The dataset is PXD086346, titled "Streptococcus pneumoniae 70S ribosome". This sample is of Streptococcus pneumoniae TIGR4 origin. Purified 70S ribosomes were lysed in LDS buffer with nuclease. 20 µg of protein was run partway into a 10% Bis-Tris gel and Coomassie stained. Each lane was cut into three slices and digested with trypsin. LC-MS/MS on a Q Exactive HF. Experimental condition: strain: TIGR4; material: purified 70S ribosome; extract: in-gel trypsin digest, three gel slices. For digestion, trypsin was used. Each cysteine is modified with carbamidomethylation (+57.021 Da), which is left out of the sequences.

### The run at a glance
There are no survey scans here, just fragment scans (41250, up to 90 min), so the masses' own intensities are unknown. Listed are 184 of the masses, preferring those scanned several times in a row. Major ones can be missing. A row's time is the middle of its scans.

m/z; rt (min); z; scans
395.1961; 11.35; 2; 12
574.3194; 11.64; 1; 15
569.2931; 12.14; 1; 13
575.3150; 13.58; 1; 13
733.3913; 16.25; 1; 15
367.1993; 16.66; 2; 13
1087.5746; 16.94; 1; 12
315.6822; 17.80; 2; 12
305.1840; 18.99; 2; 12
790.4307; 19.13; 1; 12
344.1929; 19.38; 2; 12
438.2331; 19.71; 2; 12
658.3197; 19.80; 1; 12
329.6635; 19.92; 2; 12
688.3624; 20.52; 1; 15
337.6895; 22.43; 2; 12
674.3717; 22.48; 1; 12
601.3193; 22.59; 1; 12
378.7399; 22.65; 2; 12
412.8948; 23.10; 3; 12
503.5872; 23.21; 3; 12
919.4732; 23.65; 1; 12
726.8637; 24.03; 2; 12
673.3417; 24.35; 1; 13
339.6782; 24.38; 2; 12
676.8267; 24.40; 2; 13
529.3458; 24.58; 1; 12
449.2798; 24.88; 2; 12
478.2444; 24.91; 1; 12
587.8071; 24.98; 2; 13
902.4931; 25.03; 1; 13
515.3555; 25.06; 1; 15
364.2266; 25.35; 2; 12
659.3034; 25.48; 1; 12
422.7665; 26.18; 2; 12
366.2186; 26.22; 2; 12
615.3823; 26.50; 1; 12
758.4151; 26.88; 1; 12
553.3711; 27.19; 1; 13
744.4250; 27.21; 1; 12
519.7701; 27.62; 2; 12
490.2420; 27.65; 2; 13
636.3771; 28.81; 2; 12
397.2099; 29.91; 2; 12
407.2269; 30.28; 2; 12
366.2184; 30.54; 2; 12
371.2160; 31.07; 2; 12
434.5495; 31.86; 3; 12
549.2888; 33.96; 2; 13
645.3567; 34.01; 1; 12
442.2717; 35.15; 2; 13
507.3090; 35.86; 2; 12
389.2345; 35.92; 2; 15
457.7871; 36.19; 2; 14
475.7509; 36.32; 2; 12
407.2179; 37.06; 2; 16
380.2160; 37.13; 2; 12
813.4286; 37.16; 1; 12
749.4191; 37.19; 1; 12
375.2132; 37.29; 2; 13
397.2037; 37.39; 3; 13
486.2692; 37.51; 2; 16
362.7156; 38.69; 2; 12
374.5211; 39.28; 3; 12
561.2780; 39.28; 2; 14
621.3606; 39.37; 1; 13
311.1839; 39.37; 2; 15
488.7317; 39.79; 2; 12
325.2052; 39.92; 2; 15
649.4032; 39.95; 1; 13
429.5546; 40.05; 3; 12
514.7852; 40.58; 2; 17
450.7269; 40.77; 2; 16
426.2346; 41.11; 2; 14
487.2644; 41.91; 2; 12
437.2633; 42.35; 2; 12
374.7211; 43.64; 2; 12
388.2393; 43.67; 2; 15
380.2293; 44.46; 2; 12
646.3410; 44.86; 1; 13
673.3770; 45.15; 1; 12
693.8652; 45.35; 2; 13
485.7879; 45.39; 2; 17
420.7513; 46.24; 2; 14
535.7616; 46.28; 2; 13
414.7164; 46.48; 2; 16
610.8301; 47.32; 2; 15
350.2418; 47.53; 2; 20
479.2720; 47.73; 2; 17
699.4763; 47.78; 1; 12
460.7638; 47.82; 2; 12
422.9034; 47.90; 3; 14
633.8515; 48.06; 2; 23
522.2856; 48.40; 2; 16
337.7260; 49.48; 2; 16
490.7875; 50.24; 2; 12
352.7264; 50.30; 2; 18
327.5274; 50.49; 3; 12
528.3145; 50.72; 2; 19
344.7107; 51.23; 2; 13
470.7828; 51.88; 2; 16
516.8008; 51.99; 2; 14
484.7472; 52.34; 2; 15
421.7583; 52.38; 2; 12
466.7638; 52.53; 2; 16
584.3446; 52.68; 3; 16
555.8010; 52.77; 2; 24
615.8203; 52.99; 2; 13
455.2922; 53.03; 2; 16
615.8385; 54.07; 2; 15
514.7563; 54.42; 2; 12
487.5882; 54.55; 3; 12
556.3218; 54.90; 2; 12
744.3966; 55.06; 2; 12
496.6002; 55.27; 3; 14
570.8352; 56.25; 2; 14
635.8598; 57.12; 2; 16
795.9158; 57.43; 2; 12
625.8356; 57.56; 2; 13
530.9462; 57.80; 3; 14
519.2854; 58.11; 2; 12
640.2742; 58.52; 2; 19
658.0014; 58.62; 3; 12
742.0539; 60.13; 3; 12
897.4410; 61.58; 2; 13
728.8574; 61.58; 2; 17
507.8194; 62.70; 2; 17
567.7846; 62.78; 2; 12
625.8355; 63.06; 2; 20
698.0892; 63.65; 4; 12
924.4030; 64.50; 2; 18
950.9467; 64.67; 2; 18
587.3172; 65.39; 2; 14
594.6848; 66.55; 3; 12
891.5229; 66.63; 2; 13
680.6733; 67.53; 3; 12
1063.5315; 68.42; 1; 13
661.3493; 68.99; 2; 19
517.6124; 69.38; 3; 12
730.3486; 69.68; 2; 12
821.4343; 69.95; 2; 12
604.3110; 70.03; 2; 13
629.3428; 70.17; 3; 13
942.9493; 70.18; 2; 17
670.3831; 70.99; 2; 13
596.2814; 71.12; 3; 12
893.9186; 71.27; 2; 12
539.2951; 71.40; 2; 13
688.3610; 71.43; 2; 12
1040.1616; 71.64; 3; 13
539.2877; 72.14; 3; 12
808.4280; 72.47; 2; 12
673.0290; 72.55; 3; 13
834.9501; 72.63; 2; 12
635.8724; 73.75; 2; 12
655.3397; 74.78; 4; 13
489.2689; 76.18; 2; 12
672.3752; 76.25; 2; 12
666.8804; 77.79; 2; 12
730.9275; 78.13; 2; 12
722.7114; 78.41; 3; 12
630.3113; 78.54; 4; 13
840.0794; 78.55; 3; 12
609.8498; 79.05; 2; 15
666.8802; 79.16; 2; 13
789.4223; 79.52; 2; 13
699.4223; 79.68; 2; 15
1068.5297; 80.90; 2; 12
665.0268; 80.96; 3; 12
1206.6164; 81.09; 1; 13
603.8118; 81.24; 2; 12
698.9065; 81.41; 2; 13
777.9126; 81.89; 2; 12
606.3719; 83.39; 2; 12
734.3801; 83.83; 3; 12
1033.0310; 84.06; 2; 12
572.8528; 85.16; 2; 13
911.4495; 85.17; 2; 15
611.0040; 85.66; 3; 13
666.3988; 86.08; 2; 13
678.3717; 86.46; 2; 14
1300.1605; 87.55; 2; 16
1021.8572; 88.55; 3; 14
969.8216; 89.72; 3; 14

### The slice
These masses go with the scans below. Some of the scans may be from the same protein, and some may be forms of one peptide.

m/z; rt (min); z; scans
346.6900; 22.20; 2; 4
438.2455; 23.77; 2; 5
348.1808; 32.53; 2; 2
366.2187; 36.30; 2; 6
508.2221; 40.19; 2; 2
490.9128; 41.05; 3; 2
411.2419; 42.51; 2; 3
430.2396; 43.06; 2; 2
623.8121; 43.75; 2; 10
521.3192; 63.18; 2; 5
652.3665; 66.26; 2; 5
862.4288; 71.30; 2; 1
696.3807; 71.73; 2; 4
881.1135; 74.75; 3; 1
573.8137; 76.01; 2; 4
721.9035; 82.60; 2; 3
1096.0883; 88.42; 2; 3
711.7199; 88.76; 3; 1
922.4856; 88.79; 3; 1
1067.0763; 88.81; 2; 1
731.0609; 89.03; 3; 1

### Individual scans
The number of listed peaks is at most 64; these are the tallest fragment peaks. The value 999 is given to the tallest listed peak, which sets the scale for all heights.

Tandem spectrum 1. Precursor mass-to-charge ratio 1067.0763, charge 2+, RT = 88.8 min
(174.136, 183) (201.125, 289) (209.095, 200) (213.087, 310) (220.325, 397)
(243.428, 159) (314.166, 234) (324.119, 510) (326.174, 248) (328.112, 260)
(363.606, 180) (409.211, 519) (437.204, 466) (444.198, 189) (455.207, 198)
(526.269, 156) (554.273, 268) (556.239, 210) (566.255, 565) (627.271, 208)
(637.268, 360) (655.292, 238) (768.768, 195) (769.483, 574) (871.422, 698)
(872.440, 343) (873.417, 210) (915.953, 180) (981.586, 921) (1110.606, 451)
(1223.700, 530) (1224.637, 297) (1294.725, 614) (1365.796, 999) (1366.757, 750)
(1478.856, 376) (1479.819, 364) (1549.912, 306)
Sequence: EPDLEAIAALEPDLIIASPR 90%
Source protein: Iron-compound ABC transporter, iron-compound-binding protein (SP_1872, A0A0H2URK5)
Annotated peaks:
y7: 769.483
y9 +PD: 981.586
y10 +E: 1110.606
y11 +L: 1223.700
y12 +A: 1294.725
y13 +A: 1365.796
y14 +I: 1478.856
y15 +A: 1549.912
b4: 455.207
b6 +EA: 655.292
b2-18: 209.095
b3-18: 324.119
b4-18: 437.204
b5-18: 566.255
internal PD: 213.087

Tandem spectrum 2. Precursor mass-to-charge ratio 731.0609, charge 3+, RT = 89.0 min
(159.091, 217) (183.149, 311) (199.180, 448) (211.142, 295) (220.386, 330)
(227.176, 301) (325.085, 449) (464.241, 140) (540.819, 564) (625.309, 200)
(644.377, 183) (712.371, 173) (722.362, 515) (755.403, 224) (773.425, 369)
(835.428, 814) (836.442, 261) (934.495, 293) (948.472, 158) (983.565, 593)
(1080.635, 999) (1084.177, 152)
Sequence: IIQLTPDLWYLSGGGLESTK 60% or other 40%
Source protein: Iron-compound ABC transporter, iron-compound-binding protein (SP_1872, A0A0H2URK5), if the peptide is right
Annotated peaks:
y4: 464.241
y9: 835.428
b2 +II: 227.176
a2: 199.180
imm W: 159.091

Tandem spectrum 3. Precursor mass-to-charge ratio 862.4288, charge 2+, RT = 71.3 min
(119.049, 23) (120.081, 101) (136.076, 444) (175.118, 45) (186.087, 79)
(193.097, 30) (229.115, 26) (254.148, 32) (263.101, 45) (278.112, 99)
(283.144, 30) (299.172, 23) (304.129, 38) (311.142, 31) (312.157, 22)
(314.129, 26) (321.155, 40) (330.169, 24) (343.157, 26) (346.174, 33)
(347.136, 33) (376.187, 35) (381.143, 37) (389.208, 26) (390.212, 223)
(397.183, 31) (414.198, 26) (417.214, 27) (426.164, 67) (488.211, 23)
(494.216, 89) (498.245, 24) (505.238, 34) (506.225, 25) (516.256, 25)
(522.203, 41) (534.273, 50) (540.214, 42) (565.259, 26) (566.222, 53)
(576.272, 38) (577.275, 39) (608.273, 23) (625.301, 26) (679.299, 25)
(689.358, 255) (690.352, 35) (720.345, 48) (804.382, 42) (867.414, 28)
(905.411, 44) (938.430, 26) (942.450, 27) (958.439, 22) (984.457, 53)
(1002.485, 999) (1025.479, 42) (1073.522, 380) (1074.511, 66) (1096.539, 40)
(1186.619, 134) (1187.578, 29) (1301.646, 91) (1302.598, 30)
Sequence: ANIESLASAFGETGTQK 90%
Source protein: Iron-compound ABC transporter, iron-compound-binding protein (SP_1872, A0A0H2URK5)
Annotated peaks:
y7: 720.345
y8 +F: 867.414
y10 +SA: 1025.479
y11 +A: 1096.539
b2 +AN: 186.087
b3 +I: 299.172
imm F: 120.081
Probably co-isolated: GGYFDLAPTDLADNTR, 2+, precursor 863.41. Ions: y1 175.118, b3 278.112, y4 505.238, y5 576.272, y6 689.358, y7 804.382, y9 1002.485, y10 1073.522

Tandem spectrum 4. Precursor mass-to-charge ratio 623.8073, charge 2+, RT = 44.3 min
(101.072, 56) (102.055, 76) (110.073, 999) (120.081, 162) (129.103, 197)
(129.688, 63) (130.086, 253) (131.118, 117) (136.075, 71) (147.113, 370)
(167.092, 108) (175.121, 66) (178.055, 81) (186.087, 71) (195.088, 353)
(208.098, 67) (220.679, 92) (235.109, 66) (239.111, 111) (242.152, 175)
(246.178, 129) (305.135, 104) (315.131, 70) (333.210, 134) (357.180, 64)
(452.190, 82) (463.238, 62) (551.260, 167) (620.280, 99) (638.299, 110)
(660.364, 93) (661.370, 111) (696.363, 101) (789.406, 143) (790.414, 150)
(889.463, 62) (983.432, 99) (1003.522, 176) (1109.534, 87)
Sequence: HGQEVSFESVK 99%
Source protein: Iron-compound ABC transporter, iron-compound-binding protein (SP_1872, A0A0H2URK5)
Annotated peaks:
y1 +K: 147.113
y2 +V: 246.178
y3 +S: 333.210
y6 +SFE: 696.363
y10: 1109.534
b2 +HG: 195.088
b4 +QE: 452.190
b5 +V: 551.260
b6 +S: 638.299
y1-18: 129.103
y1-17: 130.086
b3-18: 305.135
b6-18: 620.280
b9-18: 983.432
a2: 167.092
internal GQ: 186.087
internal SF: 235.109
internal GQE: 315.131
internal QEV: 357.180
imm Q: 101.072
imm E: 102.055
imm H: 110.073
imm F: 120.081

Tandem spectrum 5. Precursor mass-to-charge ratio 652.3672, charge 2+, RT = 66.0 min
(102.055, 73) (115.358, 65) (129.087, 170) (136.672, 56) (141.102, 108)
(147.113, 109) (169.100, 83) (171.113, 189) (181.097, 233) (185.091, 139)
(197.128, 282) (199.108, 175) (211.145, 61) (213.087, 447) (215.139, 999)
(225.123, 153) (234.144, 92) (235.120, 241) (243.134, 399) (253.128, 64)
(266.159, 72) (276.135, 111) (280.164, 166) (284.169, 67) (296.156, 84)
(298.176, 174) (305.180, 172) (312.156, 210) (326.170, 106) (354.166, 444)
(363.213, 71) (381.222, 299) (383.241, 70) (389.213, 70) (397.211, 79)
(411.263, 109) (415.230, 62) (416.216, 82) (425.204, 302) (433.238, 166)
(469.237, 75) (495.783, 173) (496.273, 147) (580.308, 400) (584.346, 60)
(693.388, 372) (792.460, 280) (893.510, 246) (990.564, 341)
Sequence: EIAPTVLFQASK 99%
Source protein: Iron-compound ABC transporter, iron-compound-binding protein (SP_1872, A0A0H2URK5)
Annotated peaks:
y1 +K: 147.113
y2 +S: 234.144
y3 +A: 305.180
y4 +Q: 433.238
y5 +F: 580.308
y6 +L: 693.388
y7 +V: 792.460
y8 +T: 893.510
y9 +P: 990.564
y9^2: 495.783
b2 +EI: 243.134
y4-18: 415.230
y4-17: 416.216
b2-18: 225.123
b3-18: 296.156
a1: 102.055
a2: 215.139
internal PT-28: 171.113
internal PT-18: 181.097
internal PT: 199.108
internal FQ: 276.135
internal PTV-18: 280.164
internal PTV: 298.176
internal PTVL: 411.263

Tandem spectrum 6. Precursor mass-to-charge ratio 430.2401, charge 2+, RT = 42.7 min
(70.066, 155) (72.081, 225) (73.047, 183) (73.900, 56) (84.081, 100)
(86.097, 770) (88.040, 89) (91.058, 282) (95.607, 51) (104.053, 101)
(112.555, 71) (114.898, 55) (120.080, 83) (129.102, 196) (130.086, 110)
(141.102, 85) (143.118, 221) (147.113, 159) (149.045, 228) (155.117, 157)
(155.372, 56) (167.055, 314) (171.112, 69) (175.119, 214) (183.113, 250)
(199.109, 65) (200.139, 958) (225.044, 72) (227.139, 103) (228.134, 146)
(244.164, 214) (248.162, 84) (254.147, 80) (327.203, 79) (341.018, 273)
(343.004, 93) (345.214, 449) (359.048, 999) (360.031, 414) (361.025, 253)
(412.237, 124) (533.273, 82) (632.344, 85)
Sequence: NIVGMPTK 99%
Source protein: Iron-compound ABC transporter, iron-compound-binding protein (SP_1872, A0A0H2URK5)
Annotated peaks:
y1 +K: 147.113
y2 +T: 248.162
y3 +P: 345.214
y5 +GM: 533.273
y6 +V: 632.344
b2 +NI: 228.134
b3 +V: 327.203
y1-18: 129.102
y1-17: 130.086
a2: 200.139
imm P: 70.066
imm V: 72.081
imm K-17: 84.081
imm L/I: 86.097
imm M: 104.053

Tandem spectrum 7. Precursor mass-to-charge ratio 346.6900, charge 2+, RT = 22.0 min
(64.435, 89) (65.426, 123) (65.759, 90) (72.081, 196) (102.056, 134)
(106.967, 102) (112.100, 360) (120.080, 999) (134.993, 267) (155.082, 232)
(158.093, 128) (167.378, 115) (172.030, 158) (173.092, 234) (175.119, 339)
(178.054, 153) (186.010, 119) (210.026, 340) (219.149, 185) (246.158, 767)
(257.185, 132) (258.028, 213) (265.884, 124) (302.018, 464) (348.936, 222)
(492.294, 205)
Sequence: unassigned

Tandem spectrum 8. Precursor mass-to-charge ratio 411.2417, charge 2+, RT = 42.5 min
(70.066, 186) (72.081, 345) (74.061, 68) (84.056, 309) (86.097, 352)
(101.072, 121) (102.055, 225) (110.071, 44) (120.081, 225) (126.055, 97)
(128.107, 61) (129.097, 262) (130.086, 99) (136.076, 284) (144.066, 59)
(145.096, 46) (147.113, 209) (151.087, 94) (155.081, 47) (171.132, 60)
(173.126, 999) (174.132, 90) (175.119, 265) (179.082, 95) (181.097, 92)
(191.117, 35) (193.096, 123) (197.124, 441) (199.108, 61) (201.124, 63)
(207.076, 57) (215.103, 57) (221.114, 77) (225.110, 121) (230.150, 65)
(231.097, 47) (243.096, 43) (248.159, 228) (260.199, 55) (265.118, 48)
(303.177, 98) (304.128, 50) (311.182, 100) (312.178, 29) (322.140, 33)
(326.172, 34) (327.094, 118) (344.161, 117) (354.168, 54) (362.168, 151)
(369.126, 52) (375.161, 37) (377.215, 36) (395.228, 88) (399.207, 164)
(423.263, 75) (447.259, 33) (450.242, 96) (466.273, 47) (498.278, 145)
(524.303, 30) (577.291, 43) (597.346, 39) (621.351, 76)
Sequence: TVPTYLK 98%
Source protein: Iron-compound ABC transporter, iron-compound-binding protein (SP_1872, A0A0H2URK5)
Annotated peaks:
y1 +K: 147.113
y2 +L: 260.199
y3 +Y: 423.263
y4 +T: 524.303
y5 +P: 621.351
y5^2: 311.182
b2 +TV: 201.124
y1-17: 130.086
a1: 74.061
a2: 173.126
imm P: 70.066
imm V: 72.081
imm L/I: 86.097
imm Y: 136.076
a2 iso1: 174.132

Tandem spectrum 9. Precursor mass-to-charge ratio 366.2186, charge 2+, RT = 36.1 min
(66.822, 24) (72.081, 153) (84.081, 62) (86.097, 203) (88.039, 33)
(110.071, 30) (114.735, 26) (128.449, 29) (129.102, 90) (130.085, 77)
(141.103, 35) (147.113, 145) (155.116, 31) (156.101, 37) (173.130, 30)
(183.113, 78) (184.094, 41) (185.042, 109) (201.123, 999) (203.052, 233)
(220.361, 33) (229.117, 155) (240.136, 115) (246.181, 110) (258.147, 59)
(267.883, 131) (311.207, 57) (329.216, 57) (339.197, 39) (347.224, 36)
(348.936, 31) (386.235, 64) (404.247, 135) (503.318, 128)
Sequence: DLVGTVK 99%
Source protein: Iron-compound ABC transporter, iron-compound-binding protein (SP_1872, A0A0H2URK5)
Annotated peaks:
y1 +K: 147.113
y2 +V: 246.181
y3 +T: 347.224
y4 +G: 404.247
y5 +V: 503.318
b2 +DL: 229.117
y1-18: 129.102
y1-17: 130.085
y3-18: 329.216
y4-18: 386.235
a1: 88.039
a2: 201.123
imm V: 72.081
imm K-17: 84.081
imm L/I: 86.097

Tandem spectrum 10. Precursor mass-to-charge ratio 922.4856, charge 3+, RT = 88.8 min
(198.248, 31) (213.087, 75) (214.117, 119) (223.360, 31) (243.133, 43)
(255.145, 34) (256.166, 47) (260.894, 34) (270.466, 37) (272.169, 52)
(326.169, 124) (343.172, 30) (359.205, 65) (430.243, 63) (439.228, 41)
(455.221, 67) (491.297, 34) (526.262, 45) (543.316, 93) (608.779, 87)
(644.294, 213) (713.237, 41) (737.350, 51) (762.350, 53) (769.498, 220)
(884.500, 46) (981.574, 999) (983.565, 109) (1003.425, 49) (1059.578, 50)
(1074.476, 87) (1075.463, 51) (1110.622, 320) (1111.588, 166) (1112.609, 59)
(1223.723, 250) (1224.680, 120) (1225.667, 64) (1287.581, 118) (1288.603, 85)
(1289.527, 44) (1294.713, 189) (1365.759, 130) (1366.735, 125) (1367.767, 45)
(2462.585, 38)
Against scan 1, this peptide measures about 632.30 Da heavier. The peaks in common include that scan's y7, y9, y10, y11 and y12. Moved by the same mass: that scan's b6 to 1287.581 (b12 here).
Sequence: NVGSM[Oxidation]KEPDLEAIAALEPDLIIASPR 99%
Source protein: Iron-compound ABC transporter, iron-compound-binding protein (SP_1872, A0A0H2URK5)
Annotated peaks:
y2 +PR: 272.169
y3 +S: 359.205
y4 +A: 430.243
y5 +I: 543.316
y7 +LI: 769.498
y9 +PD: 981.574
y9^2: 491.297
y10 +E: 1110.622
y11 +L: 1223.723
y12 +A: 1294.713
y13 +A: 1365.759
b2 +NV: 214.117
b7: 762.350
b11^2: 608.779
b12 +A: 1287.581
b12^2: 644.294
y2-17: 255.145
internal PD: 213.087
internal LE: 243.133
internal AIA: 256.166
internal PDL: 326.169

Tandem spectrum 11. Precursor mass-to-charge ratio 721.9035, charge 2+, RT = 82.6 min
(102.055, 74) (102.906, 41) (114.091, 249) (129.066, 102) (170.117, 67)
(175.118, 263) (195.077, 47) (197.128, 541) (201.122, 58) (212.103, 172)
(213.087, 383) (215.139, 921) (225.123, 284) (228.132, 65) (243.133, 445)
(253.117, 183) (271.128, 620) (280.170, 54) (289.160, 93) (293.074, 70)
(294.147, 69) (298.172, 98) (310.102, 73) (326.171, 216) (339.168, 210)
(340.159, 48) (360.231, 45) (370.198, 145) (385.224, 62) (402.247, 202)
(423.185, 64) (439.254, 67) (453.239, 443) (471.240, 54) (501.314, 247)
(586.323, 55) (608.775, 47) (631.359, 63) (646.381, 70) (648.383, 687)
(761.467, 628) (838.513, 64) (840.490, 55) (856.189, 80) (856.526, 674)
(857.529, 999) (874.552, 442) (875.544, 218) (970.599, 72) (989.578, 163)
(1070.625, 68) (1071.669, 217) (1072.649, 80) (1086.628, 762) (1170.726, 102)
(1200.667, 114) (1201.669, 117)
Sequence: EINPDILFVINR 99%
Source protein: Iron-compound ABC transporter, iron-compound-binding protein (SP_1872, A0A0H2URK5)
Annotated peaks:
y1 +R: 175.118
y2 +N: 289.160
y3 +I: 402.247
y4 +V: 501.314
y5 +F: 648.383
y6 +L: 761.467
y7 +I: 874.552
y8 +D: 989.578
y9 +P: 1086.628
y10 +N: 1200.667
b2 +EI: 243.133
y3-17: 385.224
y5-17: 631.359
y7-17: 857.529
b2-18: 225.123
b3-18: 339.168
a1: 102.055
a2: 215.139
internal NP: 212.103
internal PD: 213.087
internal IN: 228.132
internal PDI: 326.171
internal LFV: 360.231
internal PDIL: 439.254
internal PDILF: 586.323
y10 iso1: 1201.669

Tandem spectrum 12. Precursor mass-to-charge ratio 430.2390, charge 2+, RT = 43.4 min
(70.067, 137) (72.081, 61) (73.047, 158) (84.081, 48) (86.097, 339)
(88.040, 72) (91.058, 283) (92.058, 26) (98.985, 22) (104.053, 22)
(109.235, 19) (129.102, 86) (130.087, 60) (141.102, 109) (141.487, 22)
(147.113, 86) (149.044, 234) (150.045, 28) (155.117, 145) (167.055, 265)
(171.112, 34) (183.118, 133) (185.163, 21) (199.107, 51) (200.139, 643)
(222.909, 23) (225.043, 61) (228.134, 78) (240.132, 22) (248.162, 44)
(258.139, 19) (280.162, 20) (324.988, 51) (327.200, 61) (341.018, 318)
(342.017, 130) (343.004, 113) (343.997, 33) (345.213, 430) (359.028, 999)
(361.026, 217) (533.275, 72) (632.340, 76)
The same precursor as scan 6. Recurring here: scan 6's b2, b3, y1, y2, y3, y5 and y6.
Sequence: NIVGMPTK 99%
Source protein: Iron-compound ABC transporter, iron-compound-binding protein (SP_1872, A0A0H2URK5)
Annotated peaks:
y1 +K: 147.113
y2 +T: 248.162
y3 +P: 345.213
y5 +GM: 533.275
y6 +V: 632.340
b2 +NI: 228.134
b3 +V: 327.200
y1-18: 129.102
y1-17: 130.087
y5-18^2: 258.139
a2: 200.139
imm P: 70.067
imm V: 72.081
imm K-17: 84.081
imm L/I: 86.097
imm M: 104.053

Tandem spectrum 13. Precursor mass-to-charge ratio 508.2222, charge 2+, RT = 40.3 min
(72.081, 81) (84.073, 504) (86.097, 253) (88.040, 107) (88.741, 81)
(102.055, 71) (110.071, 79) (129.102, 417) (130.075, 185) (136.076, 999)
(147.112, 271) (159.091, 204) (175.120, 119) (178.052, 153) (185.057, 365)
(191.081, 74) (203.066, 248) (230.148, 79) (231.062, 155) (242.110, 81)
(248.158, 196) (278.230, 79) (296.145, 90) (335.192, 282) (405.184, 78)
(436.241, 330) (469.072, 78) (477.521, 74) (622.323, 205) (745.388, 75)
Sequence: DDYWTSTK 99%
Source protein: Iron-compound ABC transporter, iron-compound-binding protein (SP_1872, A0A0H2URK5)
Annotated peaks:
y1 +K: 147.112
y2 +T: 248.158
y3 +S: 335.192
y4 +T: 436.241
y5 +W: 622.323
b2 +DD: 231.062
y1-18: 129.102
y2-18: 230.148
a1: 88.040
a2: 203.066
imm Y: 136.076
imm W: 159.091

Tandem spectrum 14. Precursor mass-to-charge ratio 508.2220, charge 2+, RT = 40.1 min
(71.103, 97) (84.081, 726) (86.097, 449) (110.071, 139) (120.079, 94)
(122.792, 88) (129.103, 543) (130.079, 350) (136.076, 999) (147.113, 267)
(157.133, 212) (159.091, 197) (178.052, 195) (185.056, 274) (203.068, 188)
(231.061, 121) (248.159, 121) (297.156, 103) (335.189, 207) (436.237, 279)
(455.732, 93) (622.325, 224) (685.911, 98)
Same precursor as scan 13 and at about the same time. Recurring here: scan 13's b2, y1, y2, y3, y4 and y5.
Sequence: DDYWTSTK 99%
Source protein: Iron-compound ABC transporter, iron-compound-binding protein (SP_1872, A0A0H2URK5)
Annotated peaks:
y1 +K: 147.113
y2 +T: 248.159
y3 +S: 335.189
y4 +T: 436.237
y5 +W: 622.325
b2 +DD: 231.061
y1-18: 129.103
a2: 203.068
imm K-17: 84.081
imm Y: 136.076
imm W: 159.091

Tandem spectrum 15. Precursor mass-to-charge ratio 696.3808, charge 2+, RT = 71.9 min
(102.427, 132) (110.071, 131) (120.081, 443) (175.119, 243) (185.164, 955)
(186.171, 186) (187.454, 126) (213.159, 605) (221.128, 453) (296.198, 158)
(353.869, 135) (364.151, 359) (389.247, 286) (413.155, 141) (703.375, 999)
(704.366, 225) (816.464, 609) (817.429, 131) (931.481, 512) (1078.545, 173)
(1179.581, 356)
Sequence: IVTFDLGAADTIR 99%
Source protein: Iron-compound ABC transporter, iron-compound-binding protein (SP_1872, A0A0H2URK5)
Annotated peaks:
y1 +R: 175.119
y3 +TI: 389.247
y7: 703.375
y8 +L: 816.464
y9 +D: 931.481
y10 +F: 1078.545
y11 +T: 1179.581
b2 +IV: 213.159
b3-18: 296.198
a2: 185.164
internal TFD: 364.151
imm F: 120.081

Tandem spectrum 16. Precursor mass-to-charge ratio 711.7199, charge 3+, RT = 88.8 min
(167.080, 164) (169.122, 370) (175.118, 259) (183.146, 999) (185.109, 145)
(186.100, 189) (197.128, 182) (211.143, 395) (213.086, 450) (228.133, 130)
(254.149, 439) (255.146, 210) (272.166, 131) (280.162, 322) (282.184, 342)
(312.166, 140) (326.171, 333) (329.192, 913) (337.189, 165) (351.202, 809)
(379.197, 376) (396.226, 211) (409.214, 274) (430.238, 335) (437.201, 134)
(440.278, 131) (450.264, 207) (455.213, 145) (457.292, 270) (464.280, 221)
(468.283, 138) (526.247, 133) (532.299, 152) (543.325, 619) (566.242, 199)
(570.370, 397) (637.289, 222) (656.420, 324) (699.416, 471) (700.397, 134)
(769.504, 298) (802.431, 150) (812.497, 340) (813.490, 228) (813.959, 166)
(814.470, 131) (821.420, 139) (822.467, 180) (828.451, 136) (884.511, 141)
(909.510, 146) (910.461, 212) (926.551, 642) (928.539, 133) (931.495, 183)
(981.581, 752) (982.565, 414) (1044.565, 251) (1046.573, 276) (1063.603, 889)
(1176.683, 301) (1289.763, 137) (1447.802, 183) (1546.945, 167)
Relative to scan 10, this peptide measures about 632.30 Da lighter. Shared peaks include scan 10's y4, y5, y7 and y9.
Sequence: EPDLEAIAALEPDLIIASPR 90%
Source protein: Iron-compound ABC transporter, iron-compound-binding protein (SP_1872, A0A0H2URK5)
Annotated peaks:
y1 +R: 175.118
y4 +ASP: 430.238
y5 +I: 543.325
y5^2: 272.166
y6 +I: 656.420
y7 +L: 769.504
y8 +D: 884.511
y9 +P: 981.581
b4: 455.213
b9: 910.461
y2-17: 255.146
b4-18: 437.201
b5-18: 566.242
b6-18: 637.289
b8-18: 821.420
internal PDL: 326.171
internal PDLEA: 526.247

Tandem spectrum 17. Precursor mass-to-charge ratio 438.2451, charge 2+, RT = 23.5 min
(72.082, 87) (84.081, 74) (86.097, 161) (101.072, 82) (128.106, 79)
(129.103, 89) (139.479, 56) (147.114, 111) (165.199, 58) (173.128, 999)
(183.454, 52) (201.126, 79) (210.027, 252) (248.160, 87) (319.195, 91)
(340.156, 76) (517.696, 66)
Sequence: SIQEVATK 95%
Source protein: Iron-compound ABC transporter, iron-compound-binding protein (SP_1872, A0A0H2URK5)
Annotated peaks:
y1 +K: 147.114
y2 +T: 248.160
y3 +A: 319.195
b2 +SI: 201.126
y1-18: 129.103
a2: 173.128
imm V: 72.082
imm K-17: 84.081
imm L/I: 86.097
imm Q: 101.072

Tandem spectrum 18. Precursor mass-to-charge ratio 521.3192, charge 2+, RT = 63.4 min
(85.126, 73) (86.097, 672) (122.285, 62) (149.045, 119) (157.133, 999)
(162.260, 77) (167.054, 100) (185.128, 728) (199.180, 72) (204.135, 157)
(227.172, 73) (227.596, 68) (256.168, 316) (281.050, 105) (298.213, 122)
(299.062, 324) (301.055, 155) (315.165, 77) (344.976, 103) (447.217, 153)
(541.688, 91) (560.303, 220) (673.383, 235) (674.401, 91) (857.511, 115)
Sequence: ALAILLNEGK 99%
Source protein: Iron-compound ABC transporter, iron-compound-binding protein (SP_1872, A0A0H2URK5)
Annotated peaks:
y2 +GK: 204.135
y4 +NE: 447.217
y5 +L: 560.303
y6 +L: 673.383
y8 +AI: 857.511
b2 +AL: 185.128
b3 +A: 256.168
y3-18: 315.165
a2: 157.133
internal LAI: 298.213
imm L/I: 86.097

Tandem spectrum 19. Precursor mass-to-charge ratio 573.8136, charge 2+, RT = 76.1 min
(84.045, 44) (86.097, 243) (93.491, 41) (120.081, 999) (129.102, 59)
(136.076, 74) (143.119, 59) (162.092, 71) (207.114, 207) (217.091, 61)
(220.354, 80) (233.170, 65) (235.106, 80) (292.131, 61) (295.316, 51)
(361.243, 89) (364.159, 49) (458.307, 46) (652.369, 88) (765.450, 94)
Sequence: FSFLYQTLK 99%
Source protein: Iron-compound ABC transporter, iron-compound-binding protein (SP_1872, A0A0H2URK5)
Annotated peaks:
y3 +TLK: 361.243
y5 +YQ: 652.369
y6 +L: 765.450
b2 +FS: 235.106
y1-18: 129.102
b3-18: 364.159
a2: 207.114
internal YQ: 292.131
imm Q-17: 84.045
imm L/I: 86.097
imm F: 120.081
imm Y: 136.076

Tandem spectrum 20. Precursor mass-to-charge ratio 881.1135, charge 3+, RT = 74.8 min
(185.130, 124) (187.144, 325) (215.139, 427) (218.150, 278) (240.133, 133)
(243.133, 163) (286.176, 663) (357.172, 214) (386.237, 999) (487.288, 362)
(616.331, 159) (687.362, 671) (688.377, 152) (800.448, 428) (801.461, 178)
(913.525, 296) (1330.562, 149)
Sequence: TLAIGGDNSSNDGVLENALIAETPAAK 90%
Source protein: Iron-compound ABC transporter, iron-compound-binding protein (SP_1872, A0A0H2URK5)
Annotated peaks:
y2 +AK: 218.150
y4 +PA: 386.237
y5 +T: 487.288
y6 +E: 616.331
y7 +A: 687.362
y8 +I: 800.448
b2 +TL: 215.139
b3 +A: 286.176
a2: 187.144
internal LA: 185.130
internal PAA: 240.133
internal LE: 243.133

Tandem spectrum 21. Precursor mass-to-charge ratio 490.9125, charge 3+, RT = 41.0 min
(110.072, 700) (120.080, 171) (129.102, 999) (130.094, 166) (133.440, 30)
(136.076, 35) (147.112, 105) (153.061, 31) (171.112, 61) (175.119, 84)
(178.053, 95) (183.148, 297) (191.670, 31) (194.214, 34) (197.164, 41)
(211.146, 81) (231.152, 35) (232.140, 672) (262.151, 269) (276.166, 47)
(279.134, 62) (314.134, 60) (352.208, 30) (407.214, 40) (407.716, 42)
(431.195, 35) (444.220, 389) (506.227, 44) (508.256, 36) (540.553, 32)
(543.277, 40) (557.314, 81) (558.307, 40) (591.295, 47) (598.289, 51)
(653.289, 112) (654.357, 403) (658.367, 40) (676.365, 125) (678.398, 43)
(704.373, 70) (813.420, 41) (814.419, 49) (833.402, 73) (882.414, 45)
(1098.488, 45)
Sequence: FKPTDTKFEDSR 90%
Source protein: Iron-compound ABC transporter, iron-compound-binding protein (SP_1872, A0A0H2URK5)
Annotated peaks:
y1 +R: 175.119
y2 +S: 262.151
y4 +ED: 506.227
y5 +F: 653.289
y7 +TK: 882.414
y9 +TD: 1098.488
y10^2 +P: 598.289
b2 +FK: 276.166
imm F: 120.080

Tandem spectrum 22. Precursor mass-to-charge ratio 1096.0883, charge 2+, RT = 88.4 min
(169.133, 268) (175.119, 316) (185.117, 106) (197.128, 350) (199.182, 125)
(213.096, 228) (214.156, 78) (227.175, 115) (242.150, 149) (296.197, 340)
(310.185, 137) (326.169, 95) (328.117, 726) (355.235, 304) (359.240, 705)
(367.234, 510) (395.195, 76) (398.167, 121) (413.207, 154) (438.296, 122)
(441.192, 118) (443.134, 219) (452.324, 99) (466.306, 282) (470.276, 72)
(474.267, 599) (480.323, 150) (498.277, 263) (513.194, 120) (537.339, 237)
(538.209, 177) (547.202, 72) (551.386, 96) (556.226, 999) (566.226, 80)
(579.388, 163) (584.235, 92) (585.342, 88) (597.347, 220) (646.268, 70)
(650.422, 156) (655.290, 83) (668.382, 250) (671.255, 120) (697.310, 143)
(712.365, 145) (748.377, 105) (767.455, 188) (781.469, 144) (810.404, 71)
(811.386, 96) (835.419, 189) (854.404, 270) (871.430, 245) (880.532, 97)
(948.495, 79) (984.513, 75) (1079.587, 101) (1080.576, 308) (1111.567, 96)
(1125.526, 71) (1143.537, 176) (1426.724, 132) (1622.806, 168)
Sequence: IIQLTPDLWYLSGGGLESTK 90%
Source protein: Iron-compound ABC transporter, iron-compound-binding protein (SP_1872, A0A0H2URK5)
Annotated peaks:
y8: 748.377
y9 +S: 835.419
y10 +L: 948.495
y11 +Y: 1111.567
y15: 1622.806
b2 +II: 227.175
b3 +Q: 355.235
a2: 199.182

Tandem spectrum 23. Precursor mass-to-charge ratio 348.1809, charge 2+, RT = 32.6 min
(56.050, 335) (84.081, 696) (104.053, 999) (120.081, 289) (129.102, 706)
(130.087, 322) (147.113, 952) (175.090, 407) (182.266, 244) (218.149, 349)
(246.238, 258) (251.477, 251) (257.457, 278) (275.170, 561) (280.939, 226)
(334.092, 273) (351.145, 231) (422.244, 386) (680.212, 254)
Sequence: MAAFGAK 85% or other 15%
Source protein: Iron-compound ABC transporter, iron-compound-binding protein (SP_1872, A0A0H2URK5)
Annotated peaks:
y1 +K: 147.113
y2 +A: 218.149
y3 +G: 275.170
y4 +F: 422.244
y1-18: 129.102
y1-17: 130.087
a2: 175.090
imm K-17: 84.081
imm M: 104.053
imm F: 120.081

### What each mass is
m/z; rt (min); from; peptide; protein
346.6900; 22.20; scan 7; unlabelled; -
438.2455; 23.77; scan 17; SIQEVATK; Iron-compound ABC transporter, iron-compound-binding protein (A0A0H2URK5)
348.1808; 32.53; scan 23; MAAFGAK; Iron-compound ABC transporter, iron-compound-binding protein (A0A0H2URK5)
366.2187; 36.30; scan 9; DLVGTVK; Iron-compound ABC transporter, iron-compound-binding protein (A0A0H2URK5)
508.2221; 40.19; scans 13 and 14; DDYWTSTK; Iron-compound ABC transporter, iron-compound-binding protein (A0A0H2URK5)
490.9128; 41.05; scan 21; FKPTDTKFEDSR; Iron-compound ABC transporter, iron-compound-binding protein (A0A0H2URK5)
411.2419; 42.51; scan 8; TVPTYLK; Iron-compound ABC transporter, iron-compound-binding protein (A0A0H2URK5)
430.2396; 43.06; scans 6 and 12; NIVGMPTK; Iron-compound ABC transporter, iron-compound-binding protein (A0A0H2URK5)
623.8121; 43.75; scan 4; HGQEVSFESVK; Iron-compound ABC transporter, iron-compound-binding protein (A0A0H2URK5)
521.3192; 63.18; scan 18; ALAILLNEGK; Iron-compound ABC transporter, iron-compound-binding protein (A0A0H2URK5)
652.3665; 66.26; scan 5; EIAPTVLFQASK; Iron-compound ABC transporter, iron-compound-binding protein (A0A0H2URK5)
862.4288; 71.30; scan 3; ANIESLASAFGETGTQK; Iron-compound ABC transporter, iron-compound-binding protein (A0A0H2URK5)
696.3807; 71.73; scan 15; IVTFDLGAADTIR; Iron-compound ABC transporter, iron-compound-binding protein (A0A0H2URK5)
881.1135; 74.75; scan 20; TLAIGGDNSSNDGVLENALIAETPAAK; Iron-compound ABC transporter, iron-compound-binding protein (A0A0H2URK5)
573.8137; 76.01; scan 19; FSFLYQTLK; Iron-compound ABC transporter, iron-compound-binding protein (A0A0H2URK5)
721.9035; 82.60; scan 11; EINPDILFVINR; Iron-compound ABC transporter, iron-compound-binding protein (A0A0H2URK5)
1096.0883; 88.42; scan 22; IIQLTPDLWYLSGGGLESTK; Iron-compound ABC transporter, iron-compound-binding protein (A0A0H2URK5)
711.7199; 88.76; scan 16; EPDLEAIAALEPDLIIASPR; Iron-compound ABC transporter, iron-compound-binding protein (A0A0H2URK5)
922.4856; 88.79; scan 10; NVGSM[Oxidation]KEPDLEAIAALEPDLIIASPR; Iron-compound ABC transporter, iron-compound-binding protein (A0A0H2URK5)
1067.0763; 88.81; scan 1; EPDLEAIAALEPDLIIASPR; Iron-compound ABC transporter, iron-compound-binding protein (A0A0H2URK5)
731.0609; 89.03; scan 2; IIQLTPDLWYLSGGGLESTK (uncertain); Iron-compound ABC transporter, iron-compound-binding protein (A0A0H2URK5), if the peptide is right

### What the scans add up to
- Scans 1, 3, 4, 5, 6, 8, 9, 10, 11, 12, 13, 14, 15, 16, 17, 18, 19, 20, 21, 22 and 23: 18 peptides of Iron-compound ABC transporter, iron-compound-binding protein (SP_1872, A0A0H2URK5). These scans cover residues 60-72, 79-126, 136-172, 183-190, 198-214, 217-287 and 291-310 of its 321 residues. Scan 2 may belong here too.